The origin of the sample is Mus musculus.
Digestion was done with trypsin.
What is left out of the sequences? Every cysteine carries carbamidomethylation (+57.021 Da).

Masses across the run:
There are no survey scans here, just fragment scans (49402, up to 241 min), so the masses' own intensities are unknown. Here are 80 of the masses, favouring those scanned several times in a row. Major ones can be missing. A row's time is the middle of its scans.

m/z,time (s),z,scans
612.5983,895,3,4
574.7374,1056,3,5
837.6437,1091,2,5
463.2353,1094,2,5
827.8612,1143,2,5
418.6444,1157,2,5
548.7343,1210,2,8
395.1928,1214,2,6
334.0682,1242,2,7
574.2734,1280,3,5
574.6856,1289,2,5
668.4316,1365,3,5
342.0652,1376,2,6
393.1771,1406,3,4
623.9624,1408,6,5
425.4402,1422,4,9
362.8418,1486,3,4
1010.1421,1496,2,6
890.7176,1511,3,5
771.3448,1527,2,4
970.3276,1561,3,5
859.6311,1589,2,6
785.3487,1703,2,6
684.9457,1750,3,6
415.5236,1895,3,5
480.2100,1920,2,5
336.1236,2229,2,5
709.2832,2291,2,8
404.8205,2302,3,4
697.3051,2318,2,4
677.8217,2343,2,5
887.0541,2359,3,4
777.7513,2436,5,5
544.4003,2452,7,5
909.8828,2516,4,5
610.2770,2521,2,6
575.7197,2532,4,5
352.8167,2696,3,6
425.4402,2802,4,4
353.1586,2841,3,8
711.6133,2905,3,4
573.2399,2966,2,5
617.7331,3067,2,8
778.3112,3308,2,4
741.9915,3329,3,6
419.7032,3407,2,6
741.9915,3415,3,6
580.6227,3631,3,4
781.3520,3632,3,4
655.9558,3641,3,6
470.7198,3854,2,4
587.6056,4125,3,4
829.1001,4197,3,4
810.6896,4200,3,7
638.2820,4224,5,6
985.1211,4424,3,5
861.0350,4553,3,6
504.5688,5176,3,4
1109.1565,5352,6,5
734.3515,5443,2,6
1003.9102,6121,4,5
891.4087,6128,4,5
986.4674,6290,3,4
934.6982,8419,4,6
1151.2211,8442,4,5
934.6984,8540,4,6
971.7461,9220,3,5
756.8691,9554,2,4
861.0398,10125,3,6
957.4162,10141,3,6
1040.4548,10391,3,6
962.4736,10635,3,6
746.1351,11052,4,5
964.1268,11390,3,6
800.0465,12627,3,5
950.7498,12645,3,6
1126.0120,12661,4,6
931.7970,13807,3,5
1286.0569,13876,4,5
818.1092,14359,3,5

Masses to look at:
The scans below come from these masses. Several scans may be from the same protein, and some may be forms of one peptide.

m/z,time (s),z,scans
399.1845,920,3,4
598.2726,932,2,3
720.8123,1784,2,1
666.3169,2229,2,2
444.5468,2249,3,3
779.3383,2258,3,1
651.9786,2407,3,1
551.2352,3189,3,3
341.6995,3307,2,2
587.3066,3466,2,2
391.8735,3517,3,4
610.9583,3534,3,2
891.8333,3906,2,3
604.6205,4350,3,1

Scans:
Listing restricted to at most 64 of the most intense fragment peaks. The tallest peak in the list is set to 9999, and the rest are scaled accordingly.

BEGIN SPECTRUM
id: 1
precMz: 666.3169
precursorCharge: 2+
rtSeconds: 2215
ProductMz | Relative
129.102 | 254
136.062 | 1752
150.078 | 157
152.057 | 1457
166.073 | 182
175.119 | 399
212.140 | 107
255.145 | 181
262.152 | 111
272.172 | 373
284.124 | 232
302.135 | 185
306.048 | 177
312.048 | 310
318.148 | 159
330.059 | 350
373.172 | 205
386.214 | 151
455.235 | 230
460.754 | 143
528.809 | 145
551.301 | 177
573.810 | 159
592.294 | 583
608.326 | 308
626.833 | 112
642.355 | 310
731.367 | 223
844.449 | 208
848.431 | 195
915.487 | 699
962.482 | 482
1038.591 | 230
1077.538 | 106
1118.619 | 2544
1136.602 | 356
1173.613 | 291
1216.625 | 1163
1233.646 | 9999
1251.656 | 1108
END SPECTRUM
Interpretation: DSVALRHS(ph)NPR
Probability: 99%
Protein: Raftlin (Rftn1, Q6A0D4)
Peak identities: y(1) 175.12; y(2) 272.17; y(3) 386.21; b(3) 302.14; b(4) 373.17; b(6) 642.36; y(2)-NH3 255.15; y(4)-H3PO4 455.24; y(5)-H3PO4 592.29; y(10)-H3PO4 1118.62; b(3)-H2O 284.12; b(8)-H3PO4 848.43; b(9)-H3PO4 962.48

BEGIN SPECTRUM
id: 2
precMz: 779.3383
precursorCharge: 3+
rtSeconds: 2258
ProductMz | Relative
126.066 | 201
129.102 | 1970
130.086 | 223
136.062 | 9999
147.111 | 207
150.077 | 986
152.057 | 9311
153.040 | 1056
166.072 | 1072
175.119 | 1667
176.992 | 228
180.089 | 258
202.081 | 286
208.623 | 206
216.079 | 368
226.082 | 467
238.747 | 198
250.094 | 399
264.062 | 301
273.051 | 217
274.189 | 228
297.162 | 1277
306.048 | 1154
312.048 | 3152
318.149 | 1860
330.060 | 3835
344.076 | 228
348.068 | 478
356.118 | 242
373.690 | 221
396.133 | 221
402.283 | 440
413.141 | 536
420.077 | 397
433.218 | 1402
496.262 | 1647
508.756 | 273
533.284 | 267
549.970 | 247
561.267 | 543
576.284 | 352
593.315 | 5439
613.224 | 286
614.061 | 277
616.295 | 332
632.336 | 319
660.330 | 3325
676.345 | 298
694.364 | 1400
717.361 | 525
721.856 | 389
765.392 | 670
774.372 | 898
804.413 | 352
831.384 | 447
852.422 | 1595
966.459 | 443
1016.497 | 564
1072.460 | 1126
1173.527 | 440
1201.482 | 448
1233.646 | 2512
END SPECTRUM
Interpretation: RESSTVGGGS(ph)GDEANSATPPSHR
Probability: 99%
Protein: Zinc finger and BTB domain-containing protein 22 (Zbtb22, Q9Z0G7)
Peak identities: y(1) 175.12; y(4) 496.26; y(5) 593.32; y(5)^2 297.16; y(6) 694.36; y(7) 765.39; y(8) 852.42; b(5) 561.27; b(6) 660.33; b(7) 717.36; b(8) 774.37; b(9) 831.38; y(5)-NH3 576.28; y(6)-H2O 676.35; b(12)-H3PO4 1072.46; a(6) 632.34

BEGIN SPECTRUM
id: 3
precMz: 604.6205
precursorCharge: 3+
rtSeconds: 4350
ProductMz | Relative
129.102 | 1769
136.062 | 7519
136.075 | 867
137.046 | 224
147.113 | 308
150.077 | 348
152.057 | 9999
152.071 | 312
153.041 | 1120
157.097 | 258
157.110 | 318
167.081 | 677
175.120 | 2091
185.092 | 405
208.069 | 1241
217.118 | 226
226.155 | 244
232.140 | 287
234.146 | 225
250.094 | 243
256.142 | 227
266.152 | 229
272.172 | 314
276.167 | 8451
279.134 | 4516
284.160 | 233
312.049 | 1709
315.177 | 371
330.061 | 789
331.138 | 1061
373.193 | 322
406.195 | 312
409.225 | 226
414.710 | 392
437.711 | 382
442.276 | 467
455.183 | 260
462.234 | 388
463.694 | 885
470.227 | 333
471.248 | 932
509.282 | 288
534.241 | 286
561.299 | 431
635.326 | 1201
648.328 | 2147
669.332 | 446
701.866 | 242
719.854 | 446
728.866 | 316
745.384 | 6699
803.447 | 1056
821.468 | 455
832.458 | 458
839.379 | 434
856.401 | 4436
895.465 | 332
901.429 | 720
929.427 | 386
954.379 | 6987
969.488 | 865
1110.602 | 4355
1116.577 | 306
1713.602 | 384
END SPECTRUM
Interpretation: RRS(ph)ESSGNLPSVADTR
Probability: 80%
Other candidates: RRSES(ph)SGNLPSVADTR (10%); RRSESS(ph)GNLPSVADTR (5%)
Protein: A-kinase anchor protein 1, mitochondrial (Akap1, O08715)
Peak identities (top candidate): y(1) 175.12; y(2) 276.17; y(4) 462.23; y(5) 561.30; y(6) 648.33; y(7) 745.38; y(7)^2 373.19; y(11) 1116.58; b(2)^2 157.11; b(8) 954.38; b(9)^2 534.24; b(4)-H3PO4^2 256.14; b(8)-H3PO4 856.40; b(9)-H3PO4 969.49; b(14)-H3PO4^2 719.85; internal-PS-CO 157.10; internal-PS-H2O 167.08; internal-PS 185.09; internal-PSV-H2O 266.15; internal-PSV 284.16; internal-PSVAD 470.23

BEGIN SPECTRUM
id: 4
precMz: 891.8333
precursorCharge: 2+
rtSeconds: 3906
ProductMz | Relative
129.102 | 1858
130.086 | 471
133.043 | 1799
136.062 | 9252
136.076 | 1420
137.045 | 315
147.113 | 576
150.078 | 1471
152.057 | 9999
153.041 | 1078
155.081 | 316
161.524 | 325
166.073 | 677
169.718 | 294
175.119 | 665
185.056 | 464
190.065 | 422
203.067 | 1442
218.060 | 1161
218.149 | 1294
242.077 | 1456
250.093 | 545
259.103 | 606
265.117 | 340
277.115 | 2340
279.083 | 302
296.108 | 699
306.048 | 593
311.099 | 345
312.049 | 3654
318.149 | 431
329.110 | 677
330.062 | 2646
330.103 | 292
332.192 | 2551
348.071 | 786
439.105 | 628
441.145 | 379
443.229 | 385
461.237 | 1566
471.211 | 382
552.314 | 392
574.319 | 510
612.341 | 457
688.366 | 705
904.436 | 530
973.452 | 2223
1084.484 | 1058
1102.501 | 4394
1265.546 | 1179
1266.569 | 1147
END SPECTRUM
Interpretation: DSGCYES(ph)SENLENAK
Probability: 98%
Protein: SAM and SH3 domain-containing protein 1 (Sash1, P59808)
Peak identities: y(1) 147.11; y(2) 218.15; y(3) 332.19; y(4) 461.24; y(5) 574.32; y(6) 688.37; y(8) 904.44; b(2) 203.07; y(1)-H2O 129.10; y(1)-NH3 130.09; y(4)-H2O 443.23; y(9)-H3PO4 973.45; y(10)-H3PO4 1102.50; y(11)-H3PO4 1265.55; b(2)-H2O 185.06; b(3)-H2O 242.08; Imm-C(cam) 133.04; Imm-Y 136.08

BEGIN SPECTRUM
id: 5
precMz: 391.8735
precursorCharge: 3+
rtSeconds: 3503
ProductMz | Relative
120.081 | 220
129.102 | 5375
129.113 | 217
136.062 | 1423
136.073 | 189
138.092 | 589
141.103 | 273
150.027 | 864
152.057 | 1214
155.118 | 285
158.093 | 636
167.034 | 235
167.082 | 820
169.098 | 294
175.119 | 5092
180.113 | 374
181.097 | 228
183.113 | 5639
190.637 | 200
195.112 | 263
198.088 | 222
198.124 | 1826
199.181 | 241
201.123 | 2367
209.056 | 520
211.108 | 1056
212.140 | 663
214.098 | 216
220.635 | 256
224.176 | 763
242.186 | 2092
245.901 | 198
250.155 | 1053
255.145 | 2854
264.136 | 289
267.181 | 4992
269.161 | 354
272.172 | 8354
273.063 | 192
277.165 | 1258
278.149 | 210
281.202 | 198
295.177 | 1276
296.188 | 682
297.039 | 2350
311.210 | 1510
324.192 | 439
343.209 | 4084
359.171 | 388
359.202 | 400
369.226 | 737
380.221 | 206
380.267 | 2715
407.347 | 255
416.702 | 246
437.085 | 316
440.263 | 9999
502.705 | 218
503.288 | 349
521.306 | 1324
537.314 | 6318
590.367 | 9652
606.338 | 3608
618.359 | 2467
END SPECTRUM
Interpretation: EVIKS(ph)PPAPR
Probability: 99%
Protein: SAM and SH3 domain-containing protein 1 (Sash1, P59808)
Peak identities: y(1) 175.12; y(2) 272.17; y(3) 343.21; y(4) 440.26; y(4)^2 220.64; y(5) 537.31; y(5)^2 269.16; y(1)-NH3 158.09; y(2)-NH3 255.15; y(6)-H3PO4 606.34; b(2)-H2O 211.11; b(3)-H2O 324.19; a(2) 201.12; internal-PA-CO 141.10; internal-PA 169.10; internal-PP 195.11; internal-IK 242.19; Imm-R 129.11

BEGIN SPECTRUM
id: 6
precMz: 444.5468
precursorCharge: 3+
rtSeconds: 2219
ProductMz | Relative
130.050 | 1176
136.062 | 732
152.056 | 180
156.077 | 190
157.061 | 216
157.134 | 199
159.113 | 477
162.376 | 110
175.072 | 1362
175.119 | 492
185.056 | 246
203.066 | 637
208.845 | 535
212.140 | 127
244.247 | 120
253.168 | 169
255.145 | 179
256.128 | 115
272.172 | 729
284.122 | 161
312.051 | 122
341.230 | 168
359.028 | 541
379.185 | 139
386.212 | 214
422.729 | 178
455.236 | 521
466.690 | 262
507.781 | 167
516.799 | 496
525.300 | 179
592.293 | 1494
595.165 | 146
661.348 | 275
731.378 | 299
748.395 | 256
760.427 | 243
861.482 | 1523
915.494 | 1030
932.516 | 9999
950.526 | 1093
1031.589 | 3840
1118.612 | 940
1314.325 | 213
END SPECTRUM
The same neutral mass as scan 1, at another charge and at about the same time. The peaks in common include scan 1's y(1), y(2) and y(3).
Interpretation: DSVALRHS(ph)NPR
Probability: 90%
Other candidates: DS(ph)VALRHSNPR (5%)
Protein: Raftlin (Rftn1, Q6A0D4)
Peak identities (top candidate): y(1) 175.12; y(2) 272.17; y(3) 386.21; b(2) 203.07; y(2)-NH3 255.15; y(4)-H3PO4 455.24; y(5)-H3PO4 592.29; y(6)-H3PO4 748.40; y(7)-H3PO4 861.48; y(8)-H3PO4 932.52; y(9)-H3PO4 1031.59; y(10)-H3PO4 1118.61; b(2)-H2O 185.06; b(3)-H2O 284.12; a(2) 175.07; internal-ALR 341.23

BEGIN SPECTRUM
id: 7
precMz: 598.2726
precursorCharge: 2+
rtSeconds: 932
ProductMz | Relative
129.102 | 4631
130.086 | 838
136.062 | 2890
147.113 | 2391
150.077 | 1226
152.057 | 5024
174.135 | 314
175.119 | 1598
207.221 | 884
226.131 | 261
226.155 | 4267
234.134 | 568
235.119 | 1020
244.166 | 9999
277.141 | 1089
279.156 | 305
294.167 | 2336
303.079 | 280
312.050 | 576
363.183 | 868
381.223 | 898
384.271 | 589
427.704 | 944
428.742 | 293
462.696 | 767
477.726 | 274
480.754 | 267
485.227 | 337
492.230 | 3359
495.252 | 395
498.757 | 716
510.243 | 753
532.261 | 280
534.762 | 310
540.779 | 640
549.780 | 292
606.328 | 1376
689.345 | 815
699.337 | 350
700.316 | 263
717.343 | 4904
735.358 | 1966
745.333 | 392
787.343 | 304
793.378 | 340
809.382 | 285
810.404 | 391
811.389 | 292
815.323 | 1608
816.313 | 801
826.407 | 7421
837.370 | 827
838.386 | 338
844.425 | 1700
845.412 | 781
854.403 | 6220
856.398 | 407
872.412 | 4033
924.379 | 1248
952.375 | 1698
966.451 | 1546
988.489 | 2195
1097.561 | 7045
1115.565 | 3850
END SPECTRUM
Interpretation: HRS(ph)EPQHPK
Probability: 99%
Protein: Pleckstrin homology domain-containing family A member 2 (Plekha2, Q9ERS5)
Peak identities: y(1) 147.11; y(2) 244.17; y(3) 381.22; y(5) 606.33; b(2) 294.17; b(6) 815.32; b(7) 952.38; y(1)-H2O 129.10; y(1)-NH3 130.09; y(2)-H2O 226.16; y(8)-H3PO4^2 480.75; b(2)-NH3 277.14; b(3)-H3PO4 363.18; b(4)-H3PO4 492.23; b(6)-H3PO4 717.34; b(7)-H3PO4 854.40; b(7)-H3PO4^2 427.70; a(7) 924.38

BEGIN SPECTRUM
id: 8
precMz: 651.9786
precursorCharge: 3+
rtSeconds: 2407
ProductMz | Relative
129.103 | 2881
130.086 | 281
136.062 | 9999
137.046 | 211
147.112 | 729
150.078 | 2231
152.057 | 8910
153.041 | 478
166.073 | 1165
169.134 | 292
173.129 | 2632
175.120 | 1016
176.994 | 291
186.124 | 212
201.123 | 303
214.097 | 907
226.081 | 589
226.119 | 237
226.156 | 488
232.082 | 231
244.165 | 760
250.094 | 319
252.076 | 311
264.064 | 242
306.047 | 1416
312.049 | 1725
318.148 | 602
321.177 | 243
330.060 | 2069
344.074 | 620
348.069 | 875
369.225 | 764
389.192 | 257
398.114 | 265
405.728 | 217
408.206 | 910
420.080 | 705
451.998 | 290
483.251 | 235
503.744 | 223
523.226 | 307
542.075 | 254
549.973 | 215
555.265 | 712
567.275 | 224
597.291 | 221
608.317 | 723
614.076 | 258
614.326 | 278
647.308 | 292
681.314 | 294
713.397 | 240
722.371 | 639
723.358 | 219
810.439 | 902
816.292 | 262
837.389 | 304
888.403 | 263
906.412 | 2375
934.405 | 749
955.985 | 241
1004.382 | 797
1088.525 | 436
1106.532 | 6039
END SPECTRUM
Interpretation: unidentified

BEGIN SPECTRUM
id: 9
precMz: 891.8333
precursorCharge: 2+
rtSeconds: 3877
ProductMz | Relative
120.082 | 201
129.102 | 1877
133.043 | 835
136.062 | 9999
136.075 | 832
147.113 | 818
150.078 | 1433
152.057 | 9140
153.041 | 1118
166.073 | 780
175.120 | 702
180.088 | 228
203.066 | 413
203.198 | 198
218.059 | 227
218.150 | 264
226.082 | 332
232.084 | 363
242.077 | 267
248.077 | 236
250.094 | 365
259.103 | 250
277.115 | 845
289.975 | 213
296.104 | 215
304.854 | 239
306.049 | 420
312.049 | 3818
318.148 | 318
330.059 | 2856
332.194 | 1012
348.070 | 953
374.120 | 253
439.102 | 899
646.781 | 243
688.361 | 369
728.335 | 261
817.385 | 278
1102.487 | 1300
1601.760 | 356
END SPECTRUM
Same precursor as scan 4 and at about the same time. Shared peaks include scan 4's b(2), y(1), y(2), y(3) and y(6).
Interpretation: DSGCYES(ph)SENLENAK
Probability: 55%
Other candidates: DSGCYESS(ph)ENLENAK (30%); DSGCY(ph)ESSENLENAK (5%)
Protein: SAM and SH3 domain-containing protein 1 (Sash1, P59808)
Peak identities (top candidate): y(1) 147.11; y(2) 218.15; y(3) 332.19; y(6) 688.36; b(2) 203.07; y(1)-H2O 129.10; b(3)-H2O 242.08; Imm-C(cam) 133.04; Imm-Y 136.08

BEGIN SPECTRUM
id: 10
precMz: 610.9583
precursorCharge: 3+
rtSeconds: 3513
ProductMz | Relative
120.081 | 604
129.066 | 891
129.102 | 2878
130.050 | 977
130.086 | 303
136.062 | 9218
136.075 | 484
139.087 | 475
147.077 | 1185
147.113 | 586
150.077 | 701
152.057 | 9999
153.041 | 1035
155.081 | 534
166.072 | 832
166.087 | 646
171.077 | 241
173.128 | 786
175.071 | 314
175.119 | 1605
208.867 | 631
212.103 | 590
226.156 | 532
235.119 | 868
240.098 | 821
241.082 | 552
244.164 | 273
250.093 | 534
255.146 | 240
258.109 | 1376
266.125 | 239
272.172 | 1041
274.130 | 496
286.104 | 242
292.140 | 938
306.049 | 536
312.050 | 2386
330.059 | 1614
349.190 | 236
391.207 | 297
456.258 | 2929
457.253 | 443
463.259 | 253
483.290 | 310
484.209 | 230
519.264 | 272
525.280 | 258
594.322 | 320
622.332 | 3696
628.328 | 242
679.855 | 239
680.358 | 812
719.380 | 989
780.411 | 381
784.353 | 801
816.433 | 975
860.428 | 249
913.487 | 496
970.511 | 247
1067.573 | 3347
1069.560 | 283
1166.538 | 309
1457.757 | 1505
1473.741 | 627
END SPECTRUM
Interpretation: SSTVGPHPGPPPPS(ph)PSPR
Probability: 75%
Protein: Macrosialin (Cd68, P31996), if the peptide is right
Peak identities: y(1) 175.12; y(2) 272.17; y(4) 456.26; b(2) 175.07; y(2)-NH3 255.15; y(5)-H3PO4 525.28; y(6)-H3PO4 622.33; y(7)-H3PO4 719.38; y(8)-H3PO4 816.43; y(9)-H3PO4 913.49; y(9)-H3PO4^2 457.25; y(10)-H3PO4 970.51; y(11)-H3PO4 1067.57; y(14)-H3PO4^2 679.86; y(15)-H3PO4 1457.76; b(3)-H2O 258.11; a(2) 147.08; internal-GPH 292.14; internal-VGPH 391.21

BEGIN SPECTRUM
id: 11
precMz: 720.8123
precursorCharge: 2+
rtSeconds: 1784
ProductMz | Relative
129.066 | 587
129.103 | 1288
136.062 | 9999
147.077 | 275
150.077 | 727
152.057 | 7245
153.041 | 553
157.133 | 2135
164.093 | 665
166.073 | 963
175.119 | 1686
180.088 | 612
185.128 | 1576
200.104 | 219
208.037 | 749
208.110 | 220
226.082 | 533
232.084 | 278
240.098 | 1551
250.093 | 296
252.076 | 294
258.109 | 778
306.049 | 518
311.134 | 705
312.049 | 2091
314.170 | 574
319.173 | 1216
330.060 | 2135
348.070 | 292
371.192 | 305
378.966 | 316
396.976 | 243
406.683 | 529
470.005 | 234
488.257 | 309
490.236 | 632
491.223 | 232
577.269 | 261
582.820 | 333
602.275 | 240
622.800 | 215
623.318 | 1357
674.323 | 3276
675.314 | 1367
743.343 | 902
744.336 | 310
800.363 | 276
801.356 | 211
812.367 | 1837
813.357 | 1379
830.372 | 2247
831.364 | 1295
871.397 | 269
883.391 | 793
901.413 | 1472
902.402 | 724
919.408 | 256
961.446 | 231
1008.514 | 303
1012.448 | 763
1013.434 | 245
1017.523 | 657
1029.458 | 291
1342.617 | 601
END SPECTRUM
Interpretation: ALEQASS(ph)PSGNGSR
Probability: 80%
Other candidates: ALEQAS(ph)SPSGNGSR (20%)
Protein: Three-prime repair exonuclease 1 (Trex1, Q91XB0)
Peak identities (top candidate): y(1) 175.12; y(3) 319.17; y(5) 490.24; y(6) 577.27; y(7) 674.32; b(2) 185.13; b(3) 314.17; y(8)-H3PO4 743.34; y(9)-H3PO4 830.37; y(10)-H3PO4 901.41; a(2) 157.13; internal-LEQ 371.19

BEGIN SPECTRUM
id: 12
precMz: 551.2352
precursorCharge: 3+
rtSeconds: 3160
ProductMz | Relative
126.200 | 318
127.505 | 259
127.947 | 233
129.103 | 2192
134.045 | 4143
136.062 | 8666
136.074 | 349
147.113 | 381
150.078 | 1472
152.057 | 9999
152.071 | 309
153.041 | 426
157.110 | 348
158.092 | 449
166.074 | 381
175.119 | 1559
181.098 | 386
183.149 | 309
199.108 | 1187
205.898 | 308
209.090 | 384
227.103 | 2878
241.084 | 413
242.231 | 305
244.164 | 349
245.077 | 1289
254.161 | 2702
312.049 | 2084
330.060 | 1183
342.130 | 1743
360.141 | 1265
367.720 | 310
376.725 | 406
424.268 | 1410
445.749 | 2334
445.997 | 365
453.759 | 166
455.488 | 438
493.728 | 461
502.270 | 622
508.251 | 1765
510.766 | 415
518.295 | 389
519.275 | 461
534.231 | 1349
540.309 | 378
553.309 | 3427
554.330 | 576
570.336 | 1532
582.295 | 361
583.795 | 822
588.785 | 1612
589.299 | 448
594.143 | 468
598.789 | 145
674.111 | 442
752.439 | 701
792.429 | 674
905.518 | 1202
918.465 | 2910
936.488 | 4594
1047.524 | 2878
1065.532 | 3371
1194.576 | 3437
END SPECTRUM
Interpretation: RPGLEKAS(ph)DEEPED
Probability: 99%
Protein: DIS3-like exonuclease 2 (Dis3l2, Q8CI75)
Peak identities: y(1) 134.05; y(3) 360.14; b(2) 254.16; b(4) 424.27; b(5) 553.31; b(7) 752.44; b(7)^2 376.73; y(2)-H2O 245.08; y(3)-H2O 342.13; b(7)-H2O^2 367.72; b(9)-H3PO4 936.49; b(10)-H3PO4 1065.53; b(11)-H3PO4 1194.58

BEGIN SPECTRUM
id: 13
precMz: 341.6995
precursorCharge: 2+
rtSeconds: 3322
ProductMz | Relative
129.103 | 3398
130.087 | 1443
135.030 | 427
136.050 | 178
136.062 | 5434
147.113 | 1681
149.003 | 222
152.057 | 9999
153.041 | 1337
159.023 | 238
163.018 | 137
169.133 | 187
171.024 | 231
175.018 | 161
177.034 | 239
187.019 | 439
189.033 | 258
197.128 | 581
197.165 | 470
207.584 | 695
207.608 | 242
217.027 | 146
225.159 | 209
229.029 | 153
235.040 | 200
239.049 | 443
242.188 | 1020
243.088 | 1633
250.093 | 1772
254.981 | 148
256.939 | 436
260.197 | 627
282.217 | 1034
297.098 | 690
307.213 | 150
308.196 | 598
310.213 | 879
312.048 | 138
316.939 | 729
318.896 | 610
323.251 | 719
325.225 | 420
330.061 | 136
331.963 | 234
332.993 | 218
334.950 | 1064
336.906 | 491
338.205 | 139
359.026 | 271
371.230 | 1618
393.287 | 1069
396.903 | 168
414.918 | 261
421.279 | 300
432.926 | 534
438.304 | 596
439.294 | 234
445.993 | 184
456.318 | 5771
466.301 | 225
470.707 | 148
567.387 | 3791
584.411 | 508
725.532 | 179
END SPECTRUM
Interpretation: no reliable match

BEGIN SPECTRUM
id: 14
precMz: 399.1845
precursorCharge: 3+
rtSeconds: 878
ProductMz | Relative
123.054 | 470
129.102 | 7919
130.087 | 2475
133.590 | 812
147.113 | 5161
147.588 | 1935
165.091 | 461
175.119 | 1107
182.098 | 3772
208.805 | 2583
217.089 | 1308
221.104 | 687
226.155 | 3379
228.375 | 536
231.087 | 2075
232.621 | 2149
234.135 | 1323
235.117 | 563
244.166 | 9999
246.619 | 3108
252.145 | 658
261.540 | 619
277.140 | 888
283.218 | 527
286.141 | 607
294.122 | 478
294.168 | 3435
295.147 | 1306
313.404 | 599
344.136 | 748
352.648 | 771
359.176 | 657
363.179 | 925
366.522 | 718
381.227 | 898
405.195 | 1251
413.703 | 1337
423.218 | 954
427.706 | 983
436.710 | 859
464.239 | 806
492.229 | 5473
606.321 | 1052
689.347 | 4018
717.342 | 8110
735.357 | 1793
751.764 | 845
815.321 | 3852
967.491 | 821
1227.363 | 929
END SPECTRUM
The same neutral mass as scan 7, in a different charge state. Recurring here: that scan's b(2), b(6), y(1), y(2) and y(3).
Interpretation: HRS(ph)EPQHPK
Probability: 99%
Protein: Pleckstrin homology domain-containing family A member 2 (Plekha2, Q9ERS5)
Peak identities: y(1) 147.11; y(2) 244.17; y(3) 381.23; b(2) 294.17; b(2)^2 147.59; b(3)^2 231.09; b(5)^2 344.14; b(6) 815.32; y(1)-H2O 129.10; y(1)-NH3 130.09; y(2)-H2O 226.16; b(2)-NH3 277.14; b(3)-H3PO4^2 182.10; b(4)-H3PO4 492.23; b(4)-H3PO4^2 246.62; b(5)-H3PO4^2 295.15; b(6)-H3PO4 717.34; b(6)-H3PO4^2 359.18; b(7)-H3PO4^2 427.71; p-H3PO4^3 366.52; internal-PQH 363.18

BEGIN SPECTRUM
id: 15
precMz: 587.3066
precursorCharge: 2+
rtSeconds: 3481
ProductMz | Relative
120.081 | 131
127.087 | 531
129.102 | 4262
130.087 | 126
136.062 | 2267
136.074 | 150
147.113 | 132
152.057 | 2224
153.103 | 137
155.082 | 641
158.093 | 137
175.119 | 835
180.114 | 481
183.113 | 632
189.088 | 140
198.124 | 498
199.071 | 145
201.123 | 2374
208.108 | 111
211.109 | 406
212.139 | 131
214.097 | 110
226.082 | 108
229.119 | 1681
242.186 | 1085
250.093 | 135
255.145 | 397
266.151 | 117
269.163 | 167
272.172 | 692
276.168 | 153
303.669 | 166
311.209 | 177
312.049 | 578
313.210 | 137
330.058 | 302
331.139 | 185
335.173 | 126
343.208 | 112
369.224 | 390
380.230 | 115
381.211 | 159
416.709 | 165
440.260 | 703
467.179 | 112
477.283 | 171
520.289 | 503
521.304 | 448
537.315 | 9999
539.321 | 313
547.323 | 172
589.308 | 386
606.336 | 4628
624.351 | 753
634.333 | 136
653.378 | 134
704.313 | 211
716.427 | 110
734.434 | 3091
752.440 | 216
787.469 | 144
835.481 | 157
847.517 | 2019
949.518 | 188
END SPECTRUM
The same neutral mass as scan 5, at another charge and at about the same time. Shared peaks include that scan's y(1), y(2), y(3), y(4), y(5) and y(5)^2.
Interpretation: EVIKS(ph)PPAPR
Probability: 99%
Protein: SAM and SH3 domain-containing protein 1 (Sash1, P59808)
Peak identities: y(1) 175.12; y(2) 272.17; y(3) 343.21; y(4) 440.26; y(5) 537.32; y(5)^2 269.16; y(6) 704.31; y(7)^2 416.71; b(2) 229.12; y(1)-NH3 158.09; y(2)-NH3 255.15; y(5)-NH3 520.29; y(6)-H3PO4 606.34; y(6)-H3PO4^2 303.67; y(7)-H3PO4 734.43; y(8)-H3PO4 847.52; b(2)-H2O 211.11; b(5)-H3PO4 539.32; a(2) 201.12; internal-IK 242.19; internal-PPA 266.15

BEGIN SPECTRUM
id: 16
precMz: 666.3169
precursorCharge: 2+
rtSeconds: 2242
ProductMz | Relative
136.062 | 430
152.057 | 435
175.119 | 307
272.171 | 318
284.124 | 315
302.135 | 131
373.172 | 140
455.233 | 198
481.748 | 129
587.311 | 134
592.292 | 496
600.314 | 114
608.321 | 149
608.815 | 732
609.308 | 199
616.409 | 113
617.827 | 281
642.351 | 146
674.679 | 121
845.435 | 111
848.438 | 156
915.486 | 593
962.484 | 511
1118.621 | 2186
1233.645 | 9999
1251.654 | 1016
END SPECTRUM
Same precursor as scan 1 and at about the same time. The peaks in common include scan 1's b(3), b(4), b(6), y(1) and y(2).
Interpretation: DSVALRHS(ph)NPR
Probability: 99%
Protein: Raftlin (Rftn1, Q6A0D4)
Peak identities: y(1) 175.12; y(2) 272.17; b(3) 302.14; b(4) 373.17; b(6) 642.35; y(4)-H3PO4 455.23; y(5)-H3PO4 592.29; y(10)-H3PO4 1118.62; b(3)-H2O 284.12; b(8)-H3PO4 848.44; b(9)-H3PO4 962.48; b(9)-H3PO4^2 481.75

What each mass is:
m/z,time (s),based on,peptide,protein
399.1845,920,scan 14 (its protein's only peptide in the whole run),HRS(ph)EPQHPK,Plekha2 (rests on one peptide)
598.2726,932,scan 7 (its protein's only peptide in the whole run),HRS(ph)EPQHPK,Plekha2 (rests on one peptide)
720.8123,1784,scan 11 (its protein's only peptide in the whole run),ALEQASS(ph)PSGNGSR (site uncertain),Trex1 (rests on one peptide)
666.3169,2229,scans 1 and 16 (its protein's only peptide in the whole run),DSVALRHS(ph)NPR,Rftn1 (rests on one peptide)
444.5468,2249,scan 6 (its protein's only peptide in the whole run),DSVALRHS(ph)NPR (site uncertain),Rftn1 (rests on one peptide)
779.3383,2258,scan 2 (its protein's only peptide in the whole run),RESSTVGGGS(ph)GDEANSATPPSHR,Zbtb22 (rests on one peptide)
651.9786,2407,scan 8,unknown,-
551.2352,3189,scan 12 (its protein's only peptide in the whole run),RPGLEKAS(ph)DEEPED,Dis3l2 (rests on one peptide)
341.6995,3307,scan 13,unknown,-
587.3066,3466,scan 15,EVIKS(ph)PPAPR,Sash1
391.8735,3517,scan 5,EVIKS(ph)PPAPR,Sash1
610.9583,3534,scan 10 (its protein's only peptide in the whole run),SSTVGPHPGPPPPS(ph)PSPR (uncertain),"Cd68, if the peptide is right (rests on one peptide)"
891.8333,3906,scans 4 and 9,DSGCYES(ph)SENLENAK,Sash1
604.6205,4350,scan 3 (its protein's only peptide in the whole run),RRS(ph)ESSGNLPSVADTR (site uncertain),Akap1 (rests on one peptide)

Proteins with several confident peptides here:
- Scans 4, 5, 9 and 15: 2 peptides of SAM and SH3 domain-containing protein 1 (Sash1, P59808). These scans cover residues 431-440 and 717-731 of its 1230 residues.